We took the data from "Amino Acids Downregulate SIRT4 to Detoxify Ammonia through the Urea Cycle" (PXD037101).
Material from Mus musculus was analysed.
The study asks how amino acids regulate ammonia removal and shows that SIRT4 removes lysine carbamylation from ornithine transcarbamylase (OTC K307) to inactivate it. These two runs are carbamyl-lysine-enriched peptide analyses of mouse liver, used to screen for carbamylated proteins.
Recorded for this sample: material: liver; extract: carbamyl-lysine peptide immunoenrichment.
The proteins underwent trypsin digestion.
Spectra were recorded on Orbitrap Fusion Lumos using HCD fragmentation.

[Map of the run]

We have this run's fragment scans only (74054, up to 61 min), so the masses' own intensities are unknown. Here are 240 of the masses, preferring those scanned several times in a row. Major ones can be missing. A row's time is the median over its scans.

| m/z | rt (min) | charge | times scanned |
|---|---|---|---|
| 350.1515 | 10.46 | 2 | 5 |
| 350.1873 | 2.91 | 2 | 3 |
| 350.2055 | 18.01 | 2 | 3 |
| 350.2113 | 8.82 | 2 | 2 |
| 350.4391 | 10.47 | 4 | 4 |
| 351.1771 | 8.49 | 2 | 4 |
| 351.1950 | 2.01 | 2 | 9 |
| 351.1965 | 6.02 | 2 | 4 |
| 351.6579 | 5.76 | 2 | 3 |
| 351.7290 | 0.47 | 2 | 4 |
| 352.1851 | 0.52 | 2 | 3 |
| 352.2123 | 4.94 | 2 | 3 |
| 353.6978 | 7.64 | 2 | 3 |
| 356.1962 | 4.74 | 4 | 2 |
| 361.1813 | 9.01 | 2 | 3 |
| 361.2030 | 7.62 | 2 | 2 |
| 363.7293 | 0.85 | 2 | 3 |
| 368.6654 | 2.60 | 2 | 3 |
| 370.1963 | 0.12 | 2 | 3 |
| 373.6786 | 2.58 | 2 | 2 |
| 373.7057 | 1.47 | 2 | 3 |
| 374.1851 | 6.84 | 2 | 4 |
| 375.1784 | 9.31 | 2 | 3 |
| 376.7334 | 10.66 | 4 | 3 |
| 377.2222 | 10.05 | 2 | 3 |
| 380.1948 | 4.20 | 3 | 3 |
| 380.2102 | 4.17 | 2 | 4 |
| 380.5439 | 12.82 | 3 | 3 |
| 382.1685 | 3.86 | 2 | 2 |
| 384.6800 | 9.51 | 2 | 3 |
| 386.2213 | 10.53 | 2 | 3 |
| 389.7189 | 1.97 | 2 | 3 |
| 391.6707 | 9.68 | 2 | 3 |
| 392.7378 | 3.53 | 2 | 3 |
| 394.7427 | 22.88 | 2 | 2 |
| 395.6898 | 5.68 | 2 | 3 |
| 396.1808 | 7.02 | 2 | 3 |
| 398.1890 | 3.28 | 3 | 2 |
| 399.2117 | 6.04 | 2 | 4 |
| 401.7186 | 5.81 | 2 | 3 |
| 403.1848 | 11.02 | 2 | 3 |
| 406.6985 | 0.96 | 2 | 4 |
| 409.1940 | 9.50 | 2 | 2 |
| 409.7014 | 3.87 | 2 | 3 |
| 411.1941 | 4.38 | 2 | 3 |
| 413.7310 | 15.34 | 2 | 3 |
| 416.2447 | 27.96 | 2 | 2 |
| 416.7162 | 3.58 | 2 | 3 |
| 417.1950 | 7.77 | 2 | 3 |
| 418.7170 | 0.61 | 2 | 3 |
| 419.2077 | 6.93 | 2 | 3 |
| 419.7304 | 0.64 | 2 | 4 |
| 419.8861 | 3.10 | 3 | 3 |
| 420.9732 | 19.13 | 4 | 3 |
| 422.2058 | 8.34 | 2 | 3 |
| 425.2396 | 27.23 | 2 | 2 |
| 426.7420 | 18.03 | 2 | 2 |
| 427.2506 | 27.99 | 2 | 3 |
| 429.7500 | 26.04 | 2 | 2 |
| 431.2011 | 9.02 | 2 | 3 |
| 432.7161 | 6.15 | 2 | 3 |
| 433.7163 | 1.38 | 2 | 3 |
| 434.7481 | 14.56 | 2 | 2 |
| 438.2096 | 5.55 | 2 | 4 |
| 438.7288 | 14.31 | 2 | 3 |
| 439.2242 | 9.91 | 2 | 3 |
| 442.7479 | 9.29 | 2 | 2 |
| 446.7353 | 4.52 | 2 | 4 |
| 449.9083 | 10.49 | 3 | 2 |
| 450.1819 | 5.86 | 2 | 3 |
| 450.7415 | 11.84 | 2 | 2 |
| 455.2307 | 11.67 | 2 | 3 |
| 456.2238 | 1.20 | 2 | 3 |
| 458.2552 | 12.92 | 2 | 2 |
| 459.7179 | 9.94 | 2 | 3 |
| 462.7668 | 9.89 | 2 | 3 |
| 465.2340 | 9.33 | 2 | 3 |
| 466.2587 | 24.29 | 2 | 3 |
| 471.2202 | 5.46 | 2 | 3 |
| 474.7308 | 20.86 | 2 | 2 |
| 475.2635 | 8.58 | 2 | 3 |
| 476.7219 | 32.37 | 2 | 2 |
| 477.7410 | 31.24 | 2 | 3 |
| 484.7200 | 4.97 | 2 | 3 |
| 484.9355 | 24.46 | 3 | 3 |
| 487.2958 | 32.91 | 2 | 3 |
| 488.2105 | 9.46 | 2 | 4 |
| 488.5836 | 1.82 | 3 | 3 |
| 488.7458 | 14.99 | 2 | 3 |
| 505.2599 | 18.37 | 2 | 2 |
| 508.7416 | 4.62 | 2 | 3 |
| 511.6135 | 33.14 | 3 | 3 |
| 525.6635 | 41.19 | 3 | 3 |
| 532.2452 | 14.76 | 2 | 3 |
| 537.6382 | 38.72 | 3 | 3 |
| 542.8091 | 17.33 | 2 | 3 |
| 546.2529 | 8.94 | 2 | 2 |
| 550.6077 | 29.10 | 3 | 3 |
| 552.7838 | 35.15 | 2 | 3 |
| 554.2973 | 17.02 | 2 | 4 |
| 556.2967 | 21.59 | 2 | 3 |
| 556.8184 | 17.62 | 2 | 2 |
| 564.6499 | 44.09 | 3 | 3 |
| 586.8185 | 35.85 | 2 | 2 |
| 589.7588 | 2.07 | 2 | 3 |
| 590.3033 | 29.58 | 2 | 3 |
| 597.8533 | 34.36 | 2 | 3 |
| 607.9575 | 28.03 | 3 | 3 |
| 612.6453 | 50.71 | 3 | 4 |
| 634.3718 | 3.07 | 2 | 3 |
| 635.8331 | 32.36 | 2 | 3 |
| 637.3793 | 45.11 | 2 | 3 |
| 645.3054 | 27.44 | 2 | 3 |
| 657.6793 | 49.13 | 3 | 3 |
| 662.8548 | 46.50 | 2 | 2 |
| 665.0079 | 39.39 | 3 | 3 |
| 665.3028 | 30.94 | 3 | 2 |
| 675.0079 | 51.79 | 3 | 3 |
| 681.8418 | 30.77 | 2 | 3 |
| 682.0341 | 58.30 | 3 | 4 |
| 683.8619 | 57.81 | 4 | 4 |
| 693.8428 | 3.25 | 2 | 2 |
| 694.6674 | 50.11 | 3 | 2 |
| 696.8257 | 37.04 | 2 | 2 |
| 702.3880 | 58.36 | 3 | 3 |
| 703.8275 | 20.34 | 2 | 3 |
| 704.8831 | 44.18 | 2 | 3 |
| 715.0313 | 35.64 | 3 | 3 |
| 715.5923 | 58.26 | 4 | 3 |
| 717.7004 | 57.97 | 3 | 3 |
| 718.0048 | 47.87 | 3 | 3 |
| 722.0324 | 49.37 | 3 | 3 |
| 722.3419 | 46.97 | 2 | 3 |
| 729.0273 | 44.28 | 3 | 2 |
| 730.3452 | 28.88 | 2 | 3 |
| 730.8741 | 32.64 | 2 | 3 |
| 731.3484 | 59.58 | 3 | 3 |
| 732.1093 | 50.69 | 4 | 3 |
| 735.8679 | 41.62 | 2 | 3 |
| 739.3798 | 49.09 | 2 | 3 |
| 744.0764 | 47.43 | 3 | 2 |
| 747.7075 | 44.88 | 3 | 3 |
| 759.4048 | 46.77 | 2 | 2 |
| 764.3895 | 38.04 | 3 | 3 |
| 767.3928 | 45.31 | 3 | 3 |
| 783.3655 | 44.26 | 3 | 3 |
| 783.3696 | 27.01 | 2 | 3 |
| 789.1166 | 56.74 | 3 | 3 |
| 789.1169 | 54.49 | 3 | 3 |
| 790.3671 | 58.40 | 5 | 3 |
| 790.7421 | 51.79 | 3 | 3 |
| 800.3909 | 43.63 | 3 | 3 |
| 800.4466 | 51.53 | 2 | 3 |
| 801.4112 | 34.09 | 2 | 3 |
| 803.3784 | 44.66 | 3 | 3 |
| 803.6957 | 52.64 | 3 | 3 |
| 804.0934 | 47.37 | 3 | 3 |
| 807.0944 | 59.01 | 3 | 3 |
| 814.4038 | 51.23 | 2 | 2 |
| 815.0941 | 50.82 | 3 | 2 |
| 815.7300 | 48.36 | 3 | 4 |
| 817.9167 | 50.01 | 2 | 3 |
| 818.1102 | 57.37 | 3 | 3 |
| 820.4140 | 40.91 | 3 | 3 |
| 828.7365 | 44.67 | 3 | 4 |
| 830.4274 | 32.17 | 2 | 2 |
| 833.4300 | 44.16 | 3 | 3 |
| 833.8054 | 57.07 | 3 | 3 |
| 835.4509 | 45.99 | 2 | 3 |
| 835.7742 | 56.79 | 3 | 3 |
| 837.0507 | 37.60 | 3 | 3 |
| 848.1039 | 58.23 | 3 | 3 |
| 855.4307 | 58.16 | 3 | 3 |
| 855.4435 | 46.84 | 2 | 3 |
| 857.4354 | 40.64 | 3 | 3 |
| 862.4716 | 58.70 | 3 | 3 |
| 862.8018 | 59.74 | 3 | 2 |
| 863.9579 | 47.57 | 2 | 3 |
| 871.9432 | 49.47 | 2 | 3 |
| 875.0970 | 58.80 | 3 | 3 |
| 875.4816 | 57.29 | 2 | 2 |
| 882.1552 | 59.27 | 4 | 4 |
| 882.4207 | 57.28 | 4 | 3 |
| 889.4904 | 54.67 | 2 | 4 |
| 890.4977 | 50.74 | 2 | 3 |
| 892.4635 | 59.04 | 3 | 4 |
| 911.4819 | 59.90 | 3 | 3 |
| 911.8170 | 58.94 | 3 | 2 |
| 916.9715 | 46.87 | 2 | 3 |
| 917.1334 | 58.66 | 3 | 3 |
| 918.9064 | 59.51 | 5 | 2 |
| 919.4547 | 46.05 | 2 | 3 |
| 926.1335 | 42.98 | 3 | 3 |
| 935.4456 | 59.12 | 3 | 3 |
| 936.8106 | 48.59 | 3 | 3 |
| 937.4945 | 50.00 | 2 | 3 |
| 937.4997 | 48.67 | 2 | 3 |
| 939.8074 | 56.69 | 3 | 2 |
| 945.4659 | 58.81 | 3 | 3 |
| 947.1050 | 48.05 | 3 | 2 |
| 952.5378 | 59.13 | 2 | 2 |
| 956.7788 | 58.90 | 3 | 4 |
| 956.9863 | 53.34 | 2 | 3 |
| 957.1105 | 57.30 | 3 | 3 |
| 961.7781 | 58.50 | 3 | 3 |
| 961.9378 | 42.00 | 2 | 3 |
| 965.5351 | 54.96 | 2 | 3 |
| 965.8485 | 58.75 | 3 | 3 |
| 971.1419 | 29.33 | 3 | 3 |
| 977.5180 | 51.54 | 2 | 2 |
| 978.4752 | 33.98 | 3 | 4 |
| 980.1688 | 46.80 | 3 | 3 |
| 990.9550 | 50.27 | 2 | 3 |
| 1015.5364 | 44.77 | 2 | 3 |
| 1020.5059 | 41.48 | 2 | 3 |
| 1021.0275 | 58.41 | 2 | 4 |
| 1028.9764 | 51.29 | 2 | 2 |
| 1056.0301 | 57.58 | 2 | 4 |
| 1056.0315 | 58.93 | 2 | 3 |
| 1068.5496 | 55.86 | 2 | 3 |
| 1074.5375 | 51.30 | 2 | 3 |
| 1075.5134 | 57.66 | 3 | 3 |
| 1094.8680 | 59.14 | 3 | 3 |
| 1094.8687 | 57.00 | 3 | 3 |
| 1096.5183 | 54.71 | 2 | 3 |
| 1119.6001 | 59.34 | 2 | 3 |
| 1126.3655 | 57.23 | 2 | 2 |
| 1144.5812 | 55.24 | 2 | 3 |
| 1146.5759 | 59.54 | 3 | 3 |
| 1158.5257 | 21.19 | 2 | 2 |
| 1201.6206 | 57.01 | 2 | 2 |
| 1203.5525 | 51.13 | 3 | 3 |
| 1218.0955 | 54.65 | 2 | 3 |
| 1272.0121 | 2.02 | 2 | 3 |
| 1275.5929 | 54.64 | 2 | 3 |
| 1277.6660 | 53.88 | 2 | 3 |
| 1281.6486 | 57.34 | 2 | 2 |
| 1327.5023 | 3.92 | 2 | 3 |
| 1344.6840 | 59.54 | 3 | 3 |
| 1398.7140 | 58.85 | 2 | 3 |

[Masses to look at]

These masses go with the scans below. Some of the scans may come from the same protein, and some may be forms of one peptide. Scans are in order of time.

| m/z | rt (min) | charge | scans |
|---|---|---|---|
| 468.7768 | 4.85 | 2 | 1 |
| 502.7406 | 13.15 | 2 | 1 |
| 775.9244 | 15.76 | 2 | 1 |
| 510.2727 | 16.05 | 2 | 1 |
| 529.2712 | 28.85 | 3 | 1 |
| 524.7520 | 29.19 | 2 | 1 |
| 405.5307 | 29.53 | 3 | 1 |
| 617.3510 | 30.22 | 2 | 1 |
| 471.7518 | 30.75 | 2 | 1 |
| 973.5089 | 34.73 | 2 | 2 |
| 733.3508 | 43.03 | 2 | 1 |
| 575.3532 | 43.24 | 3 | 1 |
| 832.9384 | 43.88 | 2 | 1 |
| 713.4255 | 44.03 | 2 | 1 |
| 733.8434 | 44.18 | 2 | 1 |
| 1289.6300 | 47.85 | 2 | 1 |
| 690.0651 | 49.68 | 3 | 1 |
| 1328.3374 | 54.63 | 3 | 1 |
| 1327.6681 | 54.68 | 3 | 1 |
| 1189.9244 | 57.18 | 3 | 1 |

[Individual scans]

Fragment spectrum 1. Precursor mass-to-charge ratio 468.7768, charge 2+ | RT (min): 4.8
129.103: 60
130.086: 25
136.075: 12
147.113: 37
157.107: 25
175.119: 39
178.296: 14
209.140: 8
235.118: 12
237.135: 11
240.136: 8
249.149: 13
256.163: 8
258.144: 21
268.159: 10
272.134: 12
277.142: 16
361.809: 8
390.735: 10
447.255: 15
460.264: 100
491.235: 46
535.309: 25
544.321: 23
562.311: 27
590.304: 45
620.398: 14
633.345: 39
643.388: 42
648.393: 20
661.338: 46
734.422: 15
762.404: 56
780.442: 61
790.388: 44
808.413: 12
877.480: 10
Fragment annotation:
- y1, 175.119
- y5, 544.321
- y6, 643.388
- y7, 780.442
- b5, 535.309
- b5(2+), 268.159
- b6, 648.393
- y1-H2O, 157.107
- y2-NH3, 272.134
- b2-NH3, 277.142
- a6, 620.398
- parent-NH3(2+), 460.264
Candidates:
#1 RHVAAINR: 0.99
Protein: Urocanate hydratase (Uroc1, Q8VC12)

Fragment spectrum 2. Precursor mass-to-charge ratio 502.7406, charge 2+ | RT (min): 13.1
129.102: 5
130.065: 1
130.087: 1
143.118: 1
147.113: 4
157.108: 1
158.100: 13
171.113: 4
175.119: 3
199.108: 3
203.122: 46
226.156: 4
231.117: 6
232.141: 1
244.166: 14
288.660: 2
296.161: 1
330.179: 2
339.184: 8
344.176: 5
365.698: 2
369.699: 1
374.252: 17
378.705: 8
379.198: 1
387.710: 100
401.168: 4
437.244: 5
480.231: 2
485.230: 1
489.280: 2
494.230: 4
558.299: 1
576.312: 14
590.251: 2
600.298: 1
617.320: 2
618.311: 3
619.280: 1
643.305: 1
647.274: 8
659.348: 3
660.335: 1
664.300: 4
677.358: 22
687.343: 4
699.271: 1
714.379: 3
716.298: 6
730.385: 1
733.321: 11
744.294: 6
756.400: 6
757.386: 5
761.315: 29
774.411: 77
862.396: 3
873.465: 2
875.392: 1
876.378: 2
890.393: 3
Fragment annotation:
- y1, 147.113
- y2, 244.166
- b4, 590.251
- b5, 647.274
- b6, 761.315
- y1-H2O, 129.102
- y1-NH3, 130.087
- y2-H2O, 226.156
- b6-NH3, 744.294
- a5, 619.280
- a6, 733.321
- parent-NH3(2+), 494.230
Candidates:
#1 RC[Carbamidomethyl]WSGNPK: 0.90
Protein: Urocanate hydratase (Uroc1, Q8VC12)

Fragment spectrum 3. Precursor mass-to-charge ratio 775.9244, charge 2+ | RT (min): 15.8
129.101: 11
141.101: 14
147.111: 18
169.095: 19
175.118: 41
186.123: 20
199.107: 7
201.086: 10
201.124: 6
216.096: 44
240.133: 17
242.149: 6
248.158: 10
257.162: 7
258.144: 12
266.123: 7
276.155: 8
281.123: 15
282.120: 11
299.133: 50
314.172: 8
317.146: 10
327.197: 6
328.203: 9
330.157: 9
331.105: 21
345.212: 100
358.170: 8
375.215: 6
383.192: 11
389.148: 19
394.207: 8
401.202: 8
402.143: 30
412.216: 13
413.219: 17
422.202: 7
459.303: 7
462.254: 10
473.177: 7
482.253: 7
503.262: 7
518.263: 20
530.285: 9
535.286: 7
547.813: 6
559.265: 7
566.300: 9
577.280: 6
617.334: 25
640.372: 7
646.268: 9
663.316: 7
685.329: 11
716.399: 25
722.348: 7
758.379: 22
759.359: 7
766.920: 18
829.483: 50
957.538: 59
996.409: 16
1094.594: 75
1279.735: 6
Fragment annotation:
- y1, 175.118
- y5, 518.263
- y6, 617.334
- y7, 716.399
- y8, 829.483
- y9, 957.538
- y10, 1094.594
- y10(2+), 547.813
- y11, 1279.735
- y11(2+), 640.372
- b2, 201.086
- b6, 722.348
- parent-H2O(2+), 766.920
Candidates:
#1 EAAK[Carbamidomethyl]HQLVVGSQAR: 0.75
#2 something unlisted: 0.25
Protein: Urocanate hydratase (Uroc1, Q8VC12), if the peptide is right

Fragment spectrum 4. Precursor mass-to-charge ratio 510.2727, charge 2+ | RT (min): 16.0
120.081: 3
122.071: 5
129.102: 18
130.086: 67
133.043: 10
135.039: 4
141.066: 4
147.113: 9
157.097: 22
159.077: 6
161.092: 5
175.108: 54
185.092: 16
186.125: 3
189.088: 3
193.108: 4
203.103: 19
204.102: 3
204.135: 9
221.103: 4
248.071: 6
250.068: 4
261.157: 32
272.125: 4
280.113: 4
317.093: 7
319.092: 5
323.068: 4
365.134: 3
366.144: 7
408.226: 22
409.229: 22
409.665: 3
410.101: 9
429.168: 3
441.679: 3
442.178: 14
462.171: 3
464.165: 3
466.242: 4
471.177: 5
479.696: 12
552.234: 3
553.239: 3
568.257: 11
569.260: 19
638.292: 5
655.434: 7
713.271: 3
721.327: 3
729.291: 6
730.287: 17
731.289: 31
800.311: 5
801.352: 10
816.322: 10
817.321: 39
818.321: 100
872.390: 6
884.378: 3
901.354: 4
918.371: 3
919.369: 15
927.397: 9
Fragment annotation: none made
Candidates: no peptide assigned

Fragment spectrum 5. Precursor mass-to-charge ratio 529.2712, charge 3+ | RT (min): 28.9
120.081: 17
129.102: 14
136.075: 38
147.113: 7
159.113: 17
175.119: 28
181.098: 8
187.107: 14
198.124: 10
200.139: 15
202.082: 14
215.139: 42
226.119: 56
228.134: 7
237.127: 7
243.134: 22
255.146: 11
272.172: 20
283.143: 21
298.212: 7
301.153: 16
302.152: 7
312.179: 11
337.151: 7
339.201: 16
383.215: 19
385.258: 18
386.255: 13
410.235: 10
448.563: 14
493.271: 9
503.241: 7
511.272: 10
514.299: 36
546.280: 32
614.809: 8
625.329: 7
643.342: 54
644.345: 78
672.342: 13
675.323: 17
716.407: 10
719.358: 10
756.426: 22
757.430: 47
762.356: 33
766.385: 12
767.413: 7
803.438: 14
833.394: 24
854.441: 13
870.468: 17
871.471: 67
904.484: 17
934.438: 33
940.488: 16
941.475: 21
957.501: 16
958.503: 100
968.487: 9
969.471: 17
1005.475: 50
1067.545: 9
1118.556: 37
Fragment annotation:
- y1, 175.119
- y2, 312.179
- y3, 383.215
- y4, 546.280
- y5, 675.323
- y6, 762.356
- y7, 833.394
- y8, 934.438
- y9, 1005.475
- y9(2+), 503.241
- y10, 1118.556
- y12(2+), 672.342
- y12(3+), 448.563
- b2, 243.134
- y11-H2O(2+), 614.809
- a2, 215.139
- int PQI, 339.201
- immonium Y, 136.075
Candidates:
#1 LEPQIATASEYAHR: 0.99
Protein: Perilipin-3 (Plin3, Q9DBG5)
Probably co-isolated: VSNLEELPR, 2+, precursor 528.79. Ions: b2 187.107, y2 272.172, b3 301.153, y3 385.258, y4 514.299, y5 643.342, y6 756.426, y7 870.468, y8 957.501

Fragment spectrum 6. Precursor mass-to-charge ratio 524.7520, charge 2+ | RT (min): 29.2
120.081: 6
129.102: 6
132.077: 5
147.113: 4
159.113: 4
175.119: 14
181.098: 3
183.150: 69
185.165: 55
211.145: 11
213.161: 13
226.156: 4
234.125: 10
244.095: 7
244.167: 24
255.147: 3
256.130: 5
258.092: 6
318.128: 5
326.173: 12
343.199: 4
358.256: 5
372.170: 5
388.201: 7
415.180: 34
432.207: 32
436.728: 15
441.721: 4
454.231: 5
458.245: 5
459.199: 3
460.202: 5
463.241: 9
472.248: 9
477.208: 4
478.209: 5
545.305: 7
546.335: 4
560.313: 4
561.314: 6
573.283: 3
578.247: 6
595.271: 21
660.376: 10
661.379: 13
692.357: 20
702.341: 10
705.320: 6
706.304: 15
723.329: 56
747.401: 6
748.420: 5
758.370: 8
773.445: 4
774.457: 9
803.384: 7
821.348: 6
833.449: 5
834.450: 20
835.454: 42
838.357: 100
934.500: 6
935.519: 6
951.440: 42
Fragment annotation:
- y1, 175.119
- y3, 432.207
- y4, 595.271
- y5, 723.329
- y6, 838.357
- y7, 951.440
- b2, 211.145
- b3, 326.173
- b4, 454.231
- y2-NH3, 318.128
- y3-NH3, 415.180
- y4-NH3, 578.247
- y5-NH3, 706.304
- a2, 183.150
- int DQ, 244.095
- int PC[Carbamidomethyl], 258.092
Candidates:
#1 PIDQYPC[Carbamidomethyl]R: 0.90
Protein: Urocanate hydratase (Uroc1, Q8VC12)

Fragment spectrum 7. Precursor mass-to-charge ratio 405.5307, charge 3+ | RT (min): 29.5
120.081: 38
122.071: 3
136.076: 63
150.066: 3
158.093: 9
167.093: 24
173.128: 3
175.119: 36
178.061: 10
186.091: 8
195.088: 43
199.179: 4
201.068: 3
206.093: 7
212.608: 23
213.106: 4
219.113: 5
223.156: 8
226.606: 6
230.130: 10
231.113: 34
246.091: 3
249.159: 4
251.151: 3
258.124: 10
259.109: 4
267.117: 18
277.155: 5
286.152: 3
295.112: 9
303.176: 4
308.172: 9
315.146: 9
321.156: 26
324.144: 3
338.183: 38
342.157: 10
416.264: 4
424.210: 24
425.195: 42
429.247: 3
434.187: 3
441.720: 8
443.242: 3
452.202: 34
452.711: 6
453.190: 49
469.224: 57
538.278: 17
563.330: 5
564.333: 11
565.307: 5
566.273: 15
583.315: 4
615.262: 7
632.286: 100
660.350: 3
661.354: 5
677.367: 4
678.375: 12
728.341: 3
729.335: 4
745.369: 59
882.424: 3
Fragment annotation:
- y1, 175.119
- y2, 338.183
- y3, 469.224
- y4, 632.286
- y5, 745.369
- y6, 882.424
- y6(2+), 441.720
- y1-NH3, 158.093
- y2-NH3, 321.156
- y4-NH3, 615.262
- b2-H2O, 258.124
- b2-NH3, 259.109
- b3-H2O, 315.146
- b4-H2O, 452.202
- b4-NH3, 453.190
- b4-H2O(2+), 226.606
- b5-NH3, 566.273
- b6-NH3, 729.335
- int GH-CO, 167.093
- int GH, 195.088
- int HI-CO, 223.156
- int IY-CO, 249.159
- int HI, 251.151
- int YM-CO, 267.117
- int IY, 277.155
- int YM, 295.112
- int GHI, 308.172
- int FGH, 342.157
- immonium F, 120.081
- immonium Y, 136.076
Candidates:
#1 QFGHIYMYR: 0.99
Protein: Urocanate hydratase (Uroc1, Q8VC12)

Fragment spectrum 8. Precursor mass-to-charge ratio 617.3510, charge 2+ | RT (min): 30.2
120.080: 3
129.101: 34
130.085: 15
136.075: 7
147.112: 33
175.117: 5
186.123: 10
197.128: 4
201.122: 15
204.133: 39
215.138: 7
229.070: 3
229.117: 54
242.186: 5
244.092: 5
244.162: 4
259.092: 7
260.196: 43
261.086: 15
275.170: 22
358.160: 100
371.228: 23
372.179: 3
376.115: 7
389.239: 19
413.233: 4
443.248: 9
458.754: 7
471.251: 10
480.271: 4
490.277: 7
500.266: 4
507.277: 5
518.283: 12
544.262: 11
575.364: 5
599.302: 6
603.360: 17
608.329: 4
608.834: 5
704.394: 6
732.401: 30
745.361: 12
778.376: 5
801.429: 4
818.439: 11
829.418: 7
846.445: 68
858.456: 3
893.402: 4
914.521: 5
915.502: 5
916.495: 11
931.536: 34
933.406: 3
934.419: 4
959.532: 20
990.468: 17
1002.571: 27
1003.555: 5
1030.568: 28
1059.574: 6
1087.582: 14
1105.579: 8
Fragment annotation:
- y1, 147.112
- y2, 204.133
- y3, 275.170
- y9, 914.521
- b4, 490.277
- b5, 603.360
- b6, 732.401
- b7, 846.445
- b8, 959.532
- b8(2+), 480.271
- b9, 1030.568
- b10, 1087.582
- y1-H2O, 129.101
- y1-NH3, 130.085
- y2-H2O, 186.123
- y4-NH3, 371.228
- y10-H2O, 1059.574
- b7-NH3, 829.418
- b9-NH3(2+), 507.277
- a5, 575.364
- a8, 931.536
- a9, 1002.571
- parent-NH3(2+), 608.834
- immonium Y, 136.075
Candidates:
#1 RYLGIENLAGK: 0.99
Protein: Urocanate hydratase (Uroc1, Q8VC12)

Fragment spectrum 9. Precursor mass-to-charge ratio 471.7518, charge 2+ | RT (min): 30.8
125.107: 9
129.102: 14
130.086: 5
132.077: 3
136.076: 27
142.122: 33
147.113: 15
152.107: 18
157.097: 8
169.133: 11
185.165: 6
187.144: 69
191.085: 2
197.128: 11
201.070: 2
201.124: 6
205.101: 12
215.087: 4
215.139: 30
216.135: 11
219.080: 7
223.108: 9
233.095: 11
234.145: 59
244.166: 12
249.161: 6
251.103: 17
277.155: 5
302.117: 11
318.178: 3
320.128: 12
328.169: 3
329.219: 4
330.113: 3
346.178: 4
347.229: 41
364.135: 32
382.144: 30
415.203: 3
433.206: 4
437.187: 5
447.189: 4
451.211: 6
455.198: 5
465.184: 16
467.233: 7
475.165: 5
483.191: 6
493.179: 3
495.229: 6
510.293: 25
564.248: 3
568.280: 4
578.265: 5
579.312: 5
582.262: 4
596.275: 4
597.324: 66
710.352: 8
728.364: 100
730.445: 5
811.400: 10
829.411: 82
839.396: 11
Fragment annotation:
- y1, 147.113
- y2, 234.145
- y3, 347.229
- y4, 510.293
- y5, 597.324
- y6, 728.364
- y7, 829.411
- b2, 215.139
- b3, 346.178
- b4, 433.206
- b5, 596.275
- y1-H2O, 129.102
- y1-NH3, 130.086
- y2-H2O, 216.135
- y3-H2O, 329.219
- y5-H2O, 579.312
- y6-H2O, 710.352
- y7-H2O, 811.400
- b2-H2O, 197.128
- b3-H2O, 328.169
- b5-H2O, 578.265
- a2, 187.144
- a5, 568.280
- int MS-CO, 191.085
- int MS-H2O, 201.070
- int LS, 201.124
- int TM-CO, 205.101
- int MS, 219.080
- int SY-CO, 223.108
- int TM, 233.095
- int YL-CO, 249.161
- int SY, 251.103
- int YL, 277.155
- int TMS-H2O, 302.117
- int TMS, 320.128
- int MSY-H2O, 364.135
- int MSY, 382.144
- int TMSY, 483.191
- int MSYL, 495.229
- immonium Y, 136.076
Candidates:
#1 LTMSYLSK: 0.99
Protein: Urocanate hydratase (Uroc1, Q8VC12)

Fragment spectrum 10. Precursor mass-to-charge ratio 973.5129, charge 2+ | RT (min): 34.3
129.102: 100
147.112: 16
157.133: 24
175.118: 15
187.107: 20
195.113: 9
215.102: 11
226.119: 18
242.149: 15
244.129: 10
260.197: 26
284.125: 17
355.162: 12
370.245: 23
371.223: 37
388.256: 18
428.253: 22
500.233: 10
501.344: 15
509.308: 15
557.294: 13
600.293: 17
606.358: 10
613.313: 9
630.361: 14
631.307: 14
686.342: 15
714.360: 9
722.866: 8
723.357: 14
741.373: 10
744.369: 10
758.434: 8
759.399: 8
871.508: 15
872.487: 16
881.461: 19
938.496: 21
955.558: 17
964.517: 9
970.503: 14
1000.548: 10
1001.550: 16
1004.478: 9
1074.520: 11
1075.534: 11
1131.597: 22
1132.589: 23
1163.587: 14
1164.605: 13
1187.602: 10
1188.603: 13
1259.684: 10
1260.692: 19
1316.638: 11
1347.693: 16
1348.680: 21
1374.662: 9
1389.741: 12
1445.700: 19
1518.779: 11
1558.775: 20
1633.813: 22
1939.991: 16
Fragment annotation:
- y1, 147.112
- y2, 260.197
- y3, 388.256
- y4, 501.344
- y8, 1001.550
- y9, 1132.589
- y10, 1260.692
- y11, 1389.741
- y12, 1518.779
- y13, 1633.813
- y14(2+), 881.461
- b4, 428.253
- b5, 557.294
- b6, 686.342
- b9, 1074.520
- b10, 1187.602
- b11, 1316.638
- b12, 1445.700
- b12(2+), 723.357
- b13, 1558.775
- y1-H2O, 129.102
- y3-H2O, 370.245
- y3-NH3, 371.223
- a2, 157.133
- parent-H2O(2+), 964.517
- b10 isotope, 1188.603
Candidates:
#1 ALKDEEKMELQ[Deamidated]EIQLK: 0.95
Protein: Isoform 2 of Tropomyosin alpha-3 chain (Tpm3, P21107-2) (or a close relative)

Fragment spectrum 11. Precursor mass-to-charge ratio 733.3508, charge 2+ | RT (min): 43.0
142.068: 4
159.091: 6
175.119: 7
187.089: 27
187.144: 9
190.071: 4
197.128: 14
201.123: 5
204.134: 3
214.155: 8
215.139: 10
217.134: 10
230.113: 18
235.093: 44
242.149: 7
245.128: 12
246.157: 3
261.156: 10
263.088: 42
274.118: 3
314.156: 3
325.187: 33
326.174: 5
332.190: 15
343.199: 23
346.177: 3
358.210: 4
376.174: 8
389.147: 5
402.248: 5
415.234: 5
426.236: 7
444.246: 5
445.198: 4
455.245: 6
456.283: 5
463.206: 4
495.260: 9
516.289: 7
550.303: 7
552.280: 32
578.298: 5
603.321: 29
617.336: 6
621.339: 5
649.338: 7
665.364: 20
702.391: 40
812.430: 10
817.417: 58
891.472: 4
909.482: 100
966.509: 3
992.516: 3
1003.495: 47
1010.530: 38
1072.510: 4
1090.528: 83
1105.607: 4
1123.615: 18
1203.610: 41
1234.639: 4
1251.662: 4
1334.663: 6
Fragment annotation:
- y1, 175.119
- y2, 246.157
- y4, 402.248
- y5, 516.289
- y6, 603.321
- y7, 702.391
- y8, 817.417
- y9, 1003.495
- y10, 1090.528
- y11, 1203.610
- y12, 1334.663
- b2, 263.088
- b3, 376.174
- b4, 463.206
- y10-H2O, 1072.510
- b4-H2O, 445.198
- a2, 235.093
- int LS, 201.123
- int SW, 274.118
- int SWD, 389.147
- immonium W, 159.091
Candidates:
#1 MMLSWDVSNGVAR: 0.99
Protein: Urocanate hydratase (Uroc1, Q8VC12)
Probably co-isolated: ITQLTPFIGYAGGK, 2+, precursor 733.41. Ions: y2 204.134, b2 215.139, y3 261.156, y4 332.190, b3 343.199, b4 456.283, y5 495.260, y6 552.280, y7 665.364, y8 812.430, y9 909.482, y10 1010.530, y11 1123.615

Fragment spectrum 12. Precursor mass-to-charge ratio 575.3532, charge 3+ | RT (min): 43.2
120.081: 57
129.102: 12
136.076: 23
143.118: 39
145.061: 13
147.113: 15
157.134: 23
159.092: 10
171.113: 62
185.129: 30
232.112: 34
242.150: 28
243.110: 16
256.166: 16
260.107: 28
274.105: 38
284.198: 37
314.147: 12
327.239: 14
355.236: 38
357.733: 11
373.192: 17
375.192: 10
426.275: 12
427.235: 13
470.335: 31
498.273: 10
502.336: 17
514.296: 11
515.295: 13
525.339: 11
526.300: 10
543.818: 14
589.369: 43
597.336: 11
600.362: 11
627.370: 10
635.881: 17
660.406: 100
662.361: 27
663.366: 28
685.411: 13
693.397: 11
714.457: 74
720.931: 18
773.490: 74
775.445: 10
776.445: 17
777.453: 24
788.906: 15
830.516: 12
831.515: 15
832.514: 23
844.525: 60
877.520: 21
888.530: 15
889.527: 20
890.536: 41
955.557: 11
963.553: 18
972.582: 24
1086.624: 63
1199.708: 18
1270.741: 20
Fragment annotation:
- y1, 147.113
- y4, 502.336
- y5, 589.369
- y6, 660.406
- y7, 773.490
- y8, 844.525
- y9, 972.582
- y10, 1086.624
- y10(2+), 543.818
- y11, 1199.708
- y11(2+), 600.362
- y12, 1270.741
- y12(2+), 635.881
- y13(2+), 685.411
- y14(2+), 720.931
- b2, 171.113
- b3, 284.198
- b4, 355.236
- b6, 525.339
- y1-H2O, 129.102
- y9-NH3, 955.557
- y12-NH3(2+), 627.370
- a2, 143.118
- a4, 327.239
- int SG, 145.061
- int AI-CO, 157.134
- int AI, 185.129
- int AVA, 242.150
- int NQ, 243.110
- int AIA, 256.166
- int NQA, 314.147
Candidates:
#1 VAIAVAINQAIASGK[Carbamidomethyl]IK: 0.70
#2 something unlisted: 0.30
Protein: Urocanate hydratase (Uroc1, Q8VC12), if the peptide is right

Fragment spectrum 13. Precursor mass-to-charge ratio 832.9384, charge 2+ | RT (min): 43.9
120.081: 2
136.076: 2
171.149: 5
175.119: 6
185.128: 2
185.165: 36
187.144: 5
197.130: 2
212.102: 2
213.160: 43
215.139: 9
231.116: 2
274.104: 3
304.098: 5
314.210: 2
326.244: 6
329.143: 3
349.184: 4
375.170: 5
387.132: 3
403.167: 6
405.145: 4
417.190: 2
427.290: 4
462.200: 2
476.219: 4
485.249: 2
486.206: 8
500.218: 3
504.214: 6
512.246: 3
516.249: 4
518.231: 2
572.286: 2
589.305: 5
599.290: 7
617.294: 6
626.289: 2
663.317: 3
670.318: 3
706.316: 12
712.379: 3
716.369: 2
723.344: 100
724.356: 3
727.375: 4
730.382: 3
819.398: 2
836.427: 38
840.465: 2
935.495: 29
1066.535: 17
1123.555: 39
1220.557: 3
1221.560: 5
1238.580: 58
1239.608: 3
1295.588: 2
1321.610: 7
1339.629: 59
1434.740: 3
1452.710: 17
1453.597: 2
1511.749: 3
Fragment annotation:
- y1, 175.119
- y3, 349.184
- y4, 512.246
- y5, 626.289
- y6, 723.344
- y7, 836.427
- y8, 935.495
- y9, 1066.535
- y10, 1123.555
- y11, 1238.580
- y12, 1339.629
- y12(2+), 670.318
- y13, 1452.710
- b2, 213.160
- b3, 326.244
- b4, 427.290
- b7, 730.382
- y6-NH3, 706.316
- y7-NH3, 819.398
- y11-NH3, 1221.560
- y12-H2O, 1321.610
- a2, 185.165
- int IT-CO, 187.144
- int IT-H2O, 197.130
- int PN, 212.102
- int IT, 215.139
- int MV, 231.116
- int TN[Deamidated]G, 274.104
- int N[Deamidated]GM, 304.098
- int VIT, 314.210
- int N[Deamidated]GMV, 403.167
- int TN[Deamidated]GM, 405.145
- int PNYS, 462.200
- immonium Y, 136.076
Candidates:
#1 LVITN[Deamidated]GMVIPNYSSR: 0.99
Protein: Urocanate hydratase (Uroc1, Q8VC12)

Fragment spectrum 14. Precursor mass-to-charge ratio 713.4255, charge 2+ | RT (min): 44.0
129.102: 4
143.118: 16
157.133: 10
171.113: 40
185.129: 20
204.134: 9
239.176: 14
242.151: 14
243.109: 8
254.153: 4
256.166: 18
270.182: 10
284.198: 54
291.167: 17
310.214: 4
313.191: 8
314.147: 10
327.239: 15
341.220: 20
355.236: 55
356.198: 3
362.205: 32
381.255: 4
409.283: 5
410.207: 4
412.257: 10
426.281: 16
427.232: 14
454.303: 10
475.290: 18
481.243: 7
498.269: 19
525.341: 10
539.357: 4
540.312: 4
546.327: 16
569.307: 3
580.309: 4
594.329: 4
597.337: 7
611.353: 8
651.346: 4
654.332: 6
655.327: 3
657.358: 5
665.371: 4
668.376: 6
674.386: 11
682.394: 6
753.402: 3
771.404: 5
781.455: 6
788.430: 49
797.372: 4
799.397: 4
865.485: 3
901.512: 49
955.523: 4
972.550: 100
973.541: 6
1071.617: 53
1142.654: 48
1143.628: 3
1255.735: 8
Fragment annotation:
- y2, 204.134
- y3, 291.167
- y4, 362.205
- y5, 475.290
- y6, 546.327
- y7, 674.386
- y8, 788.430
- y9, 901.512
- y10, 972.550
- y11, 1071.617
- y12, 1142.654
- y13, 1255.735
- b2, 171.113
- b3, 284.198
- b4, 355.236
- b5, 454.303
- b6, 525.341
- y1-H2O, 129.102
- y7-NH3, 657.358
- y8-NH3, 771.404
- y10-NH3, 955.523
- a2, 143.118
- a4, 327.239
- int AI-CO, 157.133
- int AI, 185.129
- int AVA, 242.151
- int NQ, 243.109
- int AIA, 256.166
- int NQA, 314.147
- int AINQ, 427.232
Candidates:
#1 VAIAVAINQAIASGK: 0.99
Protein: Urocanate hydratase (Uroc1, Q8VC12)

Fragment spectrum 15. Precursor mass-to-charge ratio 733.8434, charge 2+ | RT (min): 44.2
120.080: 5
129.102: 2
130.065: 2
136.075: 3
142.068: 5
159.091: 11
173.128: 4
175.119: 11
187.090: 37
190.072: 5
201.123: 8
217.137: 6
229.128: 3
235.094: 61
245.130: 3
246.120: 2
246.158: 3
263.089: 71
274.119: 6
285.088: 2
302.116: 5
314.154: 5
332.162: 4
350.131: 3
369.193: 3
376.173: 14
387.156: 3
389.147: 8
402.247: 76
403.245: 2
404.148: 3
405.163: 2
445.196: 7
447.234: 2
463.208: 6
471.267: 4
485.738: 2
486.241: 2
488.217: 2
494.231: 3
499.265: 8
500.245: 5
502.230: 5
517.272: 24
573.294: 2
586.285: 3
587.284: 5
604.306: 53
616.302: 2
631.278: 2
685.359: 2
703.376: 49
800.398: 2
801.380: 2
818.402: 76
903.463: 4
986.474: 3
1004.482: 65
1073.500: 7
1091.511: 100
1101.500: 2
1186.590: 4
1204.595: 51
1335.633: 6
Compared with scan 11, the neutral mass is about 0.99 Da heavier. The peaks in common include scan 11's b2, b3, b4, y1, y2 and y4. Shifted by that mass: scan 11's y5 to 517.272, y6 to 604.306, y7 to 703.376, y8 to 818.402, y9 to 1004.482.
Fragment annotation:
- y1, 175.119
- y2, 246.158
- y4, 402.247
- y5, 517.272
- y6, 604.306
- y7, 703.376
- y8, 818.402
- y9, 1004.482
- y10, 1091.511
- y11, 1204.595
- y12, 1335.633
- b2, 263.089
- b3, 376.173
- b4, 463.208
- y2-NH3, 229.128
- y5-NH3, 500.245
- y6-NH3, 587.284
- y7-H2O, 685.359
- y8-H2O, 800.398
- y8-NH3, 801.380
- y9-H2O, 986.474
- y9-NH3(2+), 494.231
- y10-H2O, 1073.500
- y11-H2O, 1186.590
- b4-H2O, 445.196
- b5-H2O, 631.278
- a2, 235.094
- int LS-CO, 173.128
- int LS, 201.123
- int ML-CO, 217.137
- int ML, 245.130
- int SW, 274.119
- int WD, 302.116
- int SWD, 389.147
- int SWDV, 488.217
- int LSWD, 502.230
- immonium W, 159.091
Candidates:
#1 MMLSWDVSN[Deamidated]GVAR: 0.99
Protein: Urocanate hydratase (Uroc1, Q8VC12)

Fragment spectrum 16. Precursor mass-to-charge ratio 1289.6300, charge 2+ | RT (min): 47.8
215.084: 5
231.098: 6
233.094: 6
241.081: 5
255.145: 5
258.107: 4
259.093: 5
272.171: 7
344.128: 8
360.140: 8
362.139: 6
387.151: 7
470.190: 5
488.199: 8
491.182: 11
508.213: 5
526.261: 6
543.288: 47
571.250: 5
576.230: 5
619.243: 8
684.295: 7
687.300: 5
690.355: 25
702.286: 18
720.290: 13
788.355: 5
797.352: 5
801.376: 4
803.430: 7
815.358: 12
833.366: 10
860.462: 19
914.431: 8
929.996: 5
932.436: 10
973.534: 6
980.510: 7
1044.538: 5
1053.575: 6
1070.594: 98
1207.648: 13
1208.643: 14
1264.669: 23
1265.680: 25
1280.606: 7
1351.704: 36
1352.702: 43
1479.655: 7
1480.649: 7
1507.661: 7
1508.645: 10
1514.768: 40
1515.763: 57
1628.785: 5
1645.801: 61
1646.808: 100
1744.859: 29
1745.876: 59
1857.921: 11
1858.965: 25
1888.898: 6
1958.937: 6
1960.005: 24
Fragment annotation:
- y2, 272.171
- y5, 543.288
- y6, 690.355
- y7, 803.430
- y8, 860.462
- y9, 973.534
- y10, 1070.594
- y11, 1207.648
- y12, 1264.669
- y13, 1351.704
- y14, 1514.768
- y15, 1645.801
- y16, 1744.859
- b2, 233.094
- b3, 362.139
- b4, 491.182
- b5, 619.243
- b6, 720.290
- b7, 833.366
- b8, 932.436
- b13, 1507.661
- y2-NH3, 255.145
- y5-NH3, 526.261
- y10-NH3, 1053.575
- y15-NH3, 1628.785
- b2-H2O, 215.084
- b3-H2O, 344.128
- b6-H2O, 702.286
- b7-H2O, 815.358
- b8-H2O, 914.431
- a13, 1479.655
- parent-NH3(2+), 1280.606
- int TE, 231.098
- int EE-H2O, 241.081
- int EQ, 258.107
- int EE, 259.093
- int TEE, 360.140
- int EEQ, 387.151
- int TEEQ, 488.199
- y11 isotope, 1208.643
- y12 isotope, 1265.680
- y13 isotope, 1352.702
- a13 isotope, 1480.649
- y14 isotope, 1515.763
- y15 isotope, 1646.808
- y16 isotope, 1745.876
Candidates:
#1 MTEEQTLVMYSGHPLGLFPSSPR selected as M+1: 0.99
Protein: Urocanate hydratase (Uroc1, Q8VC12)

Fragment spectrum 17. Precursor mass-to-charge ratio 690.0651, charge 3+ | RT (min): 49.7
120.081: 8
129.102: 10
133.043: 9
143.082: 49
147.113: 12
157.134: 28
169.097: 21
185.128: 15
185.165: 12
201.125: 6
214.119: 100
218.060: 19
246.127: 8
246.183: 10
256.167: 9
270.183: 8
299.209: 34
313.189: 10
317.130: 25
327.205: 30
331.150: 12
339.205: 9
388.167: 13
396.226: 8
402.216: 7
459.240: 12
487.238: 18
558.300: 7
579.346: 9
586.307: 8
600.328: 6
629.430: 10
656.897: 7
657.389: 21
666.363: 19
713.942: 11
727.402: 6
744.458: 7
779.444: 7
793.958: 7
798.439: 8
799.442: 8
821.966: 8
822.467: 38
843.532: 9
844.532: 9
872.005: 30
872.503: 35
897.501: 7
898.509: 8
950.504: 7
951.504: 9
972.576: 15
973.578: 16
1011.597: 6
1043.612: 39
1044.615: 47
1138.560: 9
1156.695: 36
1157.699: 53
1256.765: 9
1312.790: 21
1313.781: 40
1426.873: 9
Fragment annotation:
- y1, 147.113
- y2, 246.183
- y6, 629.430
- y7, 744.458
- y8, 843.532
- y9, 972.576
- y10, 1043.612
- y11, 1156.695
- y13, 1312.790
- y13(2+), 656.897
- y16(2+), 821.966
- b2, 143.082
- b3, 214.119
- b4, 327.205
- y1-H2O, 129.102
- a4, 299.209
- int AAI, 256.167
- int IVG, 270.183
- int VGC[Carbamidomethyl], 317.130
- int GC[Carbamidomethyl]IG, 388.167
- immonium C(cam), 133.043
- y8 isotope, 844.532
- y9 isotope, 973.578
- y10 isotope, 1044.615
Candidates:
#1 AAAIVGC[Carbamidomethyl]IGVIAEVDKAALVK: 0.99
Protein: Urocanate hydratase (Uroc1, Q8VC12)

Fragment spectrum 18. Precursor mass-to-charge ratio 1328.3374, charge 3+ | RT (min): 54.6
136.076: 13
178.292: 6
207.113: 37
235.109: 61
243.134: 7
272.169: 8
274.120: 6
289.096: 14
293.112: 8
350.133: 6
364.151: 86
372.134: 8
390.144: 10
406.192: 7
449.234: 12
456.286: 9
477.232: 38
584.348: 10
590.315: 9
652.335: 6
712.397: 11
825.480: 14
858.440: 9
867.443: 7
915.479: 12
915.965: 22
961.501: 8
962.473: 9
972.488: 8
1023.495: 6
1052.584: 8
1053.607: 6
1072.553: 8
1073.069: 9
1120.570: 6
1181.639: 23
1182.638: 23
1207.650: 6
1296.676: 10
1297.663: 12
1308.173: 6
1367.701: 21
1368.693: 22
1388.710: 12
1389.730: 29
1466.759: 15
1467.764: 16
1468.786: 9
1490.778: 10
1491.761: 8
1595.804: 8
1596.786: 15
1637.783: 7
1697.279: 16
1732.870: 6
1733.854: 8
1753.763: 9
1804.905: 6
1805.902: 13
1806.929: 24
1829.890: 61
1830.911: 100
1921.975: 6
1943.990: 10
Fragment annotation:
- y2, 272.169
- y4, 456.286
- y5, 584.348
- y6, 712.397
- y7, 825.480
- y9, 1053.607
- y10, 1182.638
- y11, 1297.663
- y12, 1368.693
- y13, 1467.764
- y14, 1596.786
- y15, 1733.854
- y15(2+), 867.443
- y16, 1830.911
- y16(2+), 915.965
- y17, 1943.990
- y17(2+), 972.488
- y19(2+), 1072.553
- b2, 235.109
- b3, 364.151
- b4, 477.232
- b5, 590.315
- y15-H2O(2+), 858.440
- a2, 207.113
- a4, 449.234
- int IC[Carbamidomethyl], 274.120
- int YE, 293.112
- int YEI, 406.192
- immonium Y, 136.076
Candidates:
#1 AYEIIC[Carbamidomethyl]QTMQENSGLVVTLPHEVADEQ[Deamidated]VLQQALRP selected as M+2: 0.90
Protein: Urocanate hydratase (Uroc1, Q8VC12)

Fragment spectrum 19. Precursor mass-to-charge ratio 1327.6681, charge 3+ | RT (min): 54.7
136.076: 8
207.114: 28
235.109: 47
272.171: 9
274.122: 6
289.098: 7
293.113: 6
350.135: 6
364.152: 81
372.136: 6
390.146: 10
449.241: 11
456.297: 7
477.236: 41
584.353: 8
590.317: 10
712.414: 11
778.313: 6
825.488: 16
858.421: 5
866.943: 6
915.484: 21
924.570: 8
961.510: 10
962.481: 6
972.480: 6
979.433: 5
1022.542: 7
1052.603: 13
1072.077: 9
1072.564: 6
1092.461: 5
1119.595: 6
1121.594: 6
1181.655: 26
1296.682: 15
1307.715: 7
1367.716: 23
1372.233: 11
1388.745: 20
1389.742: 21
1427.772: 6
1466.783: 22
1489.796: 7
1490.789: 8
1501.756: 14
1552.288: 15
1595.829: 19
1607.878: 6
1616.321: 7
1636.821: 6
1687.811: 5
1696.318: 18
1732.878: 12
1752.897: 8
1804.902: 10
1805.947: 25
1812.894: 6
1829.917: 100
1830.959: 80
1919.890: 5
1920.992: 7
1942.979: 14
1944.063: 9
Fragment annotation:
- y2, 272.171
- y4, 456.297
- y5, 584.353
- y6, 712.414
- y7, 825.488
- y8, 924.570
- y9, 1052.603
- y10, 1181.655
- y11, 1296.682
- y12, 1367.716
- y13, 1466.783
- y14, 1595.829
- y15, 1732.878
- y15(2+), 866.943
- y16, 1829.917
- y16(2+), 915.484
- y18(2+), 1022.542
- y19(2+), 1072.077
- y20(2+), 1121.594
- y24(2+), 1307.715
- y25(2+), 1372.233
- y27(2+), 1501.756
- y28(2+), 1552.288
- y29(2+), 1616.321
- y30(2+), 1696.318
- y31(2+), 1752.897
- b2, 235.109
- b3, 364.152
- b4, 477.236
- b5, 590.317
- y16-NH3, 1812.894
- y30-NH3(2+), 1687.811
- b17-H2O, 1919.890
- a2, 207.114
- a4, 449.241
- int IC[Carbamidomethyl], 274.122
- int C[Carbamidomethyl]Q, 289.098
- int YE, 293.113
- int C[Carbamidomethyl]QT-H2O, 372.136
- int C[Carbamidomethyl]QT, 390.146
- immonium Y, 136.076
Candidates:
#1 AYEIIC[Carbamidomethyl]QTMQEN[Deamidated]SGLVVTLPHEVADEQVLQQALRP: 0.75
#2 AYEIIC[Carbamidomethyl]QTMQ[Deamidated]ENSGLVVTLPHEVADEQVLQQALRP: 0.15
The site of the modification is ambiguous.
Protein: Urocanate hydratase (Uroc1, Q8VC12)

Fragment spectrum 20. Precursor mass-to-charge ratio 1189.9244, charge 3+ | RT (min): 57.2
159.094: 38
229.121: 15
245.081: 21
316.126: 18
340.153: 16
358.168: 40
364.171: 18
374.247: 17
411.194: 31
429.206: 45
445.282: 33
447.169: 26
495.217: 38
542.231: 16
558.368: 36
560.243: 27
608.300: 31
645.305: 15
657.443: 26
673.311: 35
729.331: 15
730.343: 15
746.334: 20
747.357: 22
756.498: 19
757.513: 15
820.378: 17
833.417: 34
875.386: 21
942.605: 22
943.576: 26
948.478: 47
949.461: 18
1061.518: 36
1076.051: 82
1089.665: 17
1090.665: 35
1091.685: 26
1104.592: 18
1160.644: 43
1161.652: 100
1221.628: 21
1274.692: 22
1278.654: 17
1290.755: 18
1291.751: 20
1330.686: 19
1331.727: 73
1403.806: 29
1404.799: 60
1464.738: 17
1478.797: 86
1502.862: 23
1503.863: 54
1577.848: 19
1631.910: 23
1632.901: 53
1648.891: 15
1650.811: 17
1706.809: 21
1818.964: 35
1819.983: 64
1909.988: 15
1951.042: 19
Fragment annotation:
- y8, 833.417
- y10, 1061.518
- y13, 1330.686
- y17, 1706.809
- y4-H2O(2+), 229.121
- immonium W, 159.094
Candidates:
#1 GATWVALHNGGGVGWGEVIN[Deamidated]GGFGLVLDGTAEAEQK: 0.50
#2 GATWVALHN[Deamidated]GGGVGWGEVINGGFGLVLDGTAEAEQK: 0.10
#3 something unlisted: 0.40
Protein: Urocanate hydratase (Uroc1, Q8VC12), if the peptide is right

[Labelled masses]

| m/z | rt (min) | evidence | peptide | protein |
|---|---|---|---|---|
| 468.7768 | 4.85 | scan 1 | RHVAAINR | Uroc1 |
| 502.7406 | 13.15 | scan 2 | RC[Carbamidomethyl]WSGNPK | Uroc1 |
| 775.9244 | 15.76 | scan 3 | EAAK[Carbamidomethyl]HQLVVGSQAR (uncertain) | Uroc1, if the peptide is right |
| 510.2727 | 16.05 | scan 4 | unassigned | - |
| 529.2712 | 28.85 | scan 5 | LEPQIATASEYAHR | Plin3 |
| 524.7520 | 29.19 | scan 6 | PIDQYPC[Carbamidomethyl]R | Uroc1 |
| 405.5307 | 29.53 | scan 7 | QFGHIYMYR | Uroc1 |
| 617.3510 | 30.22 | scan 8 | RYLGIENLAGK | Uroc1 |
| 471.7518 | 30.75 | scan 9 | LTMSYLSK | Uroc1 |
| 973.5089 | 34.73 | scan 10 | ALKDEEKMELQ[Deamidated]EIQLK | Tpm3 (or a close relative) |
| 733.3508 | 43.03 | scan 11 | MMLSWDVSNGVAR | Uroc1 |
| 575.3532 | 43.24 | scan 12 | VAIAVAINQAIASGK[Carbamidomethyl]IK (uncertain) | Uroc1, if the peptide is right |
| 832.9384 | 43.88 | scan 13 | LVITN[Deamidated]GMVIPNYSSR | Uroc1 |
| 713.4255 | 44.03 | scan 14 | VAIAVAINQAIASGK | Uroc1 |
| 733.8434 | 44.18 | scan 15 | MMLSWDVSN[Deamidated]GVAR | Uroc1 |
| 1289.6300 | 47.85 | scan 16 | MTEEQTLVMYSGHPLGLFPSSPR selected as M+1 | Uroc1 |
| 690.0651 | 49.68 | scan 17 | AAAIVGC[Carbamidomethyl]IGVIAEVDKAALVK | Uroc1 |
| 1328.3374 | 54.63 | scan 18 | AYEIIC[Carbamidomethyl]QTMQENSGLVVTLPHEVADEQ[Deamidated]VLQQALRP selected as M+2 | Uroc1 |
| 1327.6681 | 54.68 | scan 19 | AYEIIC[Carbamidomethyl]QTMQEN[Deamidated]SGLVVTLPHEVADEQVLQQALRP (site uncertain) | Uroc1 |
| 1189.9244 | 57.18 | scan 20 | GATWVALHNGGGVGWGEVIN[Deamidated]GGFGLVLDGTAEAEQK (only a guess) | Uroc1, if the peptide is right |

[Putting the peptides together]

- Scans 1, 2, 6, 7, 8, 9, 11, 13, 14, 15, 16, 17, 18 and 19: 12 peptides of Urocanate hydratase (Uroc1, Q8VC12). These scans cover residues 70-78, 89-96, 140-170, 174-188, 232-242, 259-279, 385-392, 520-534 and 621-676 of its 676 residues. Scans 3, 12 and 20 may belong here too.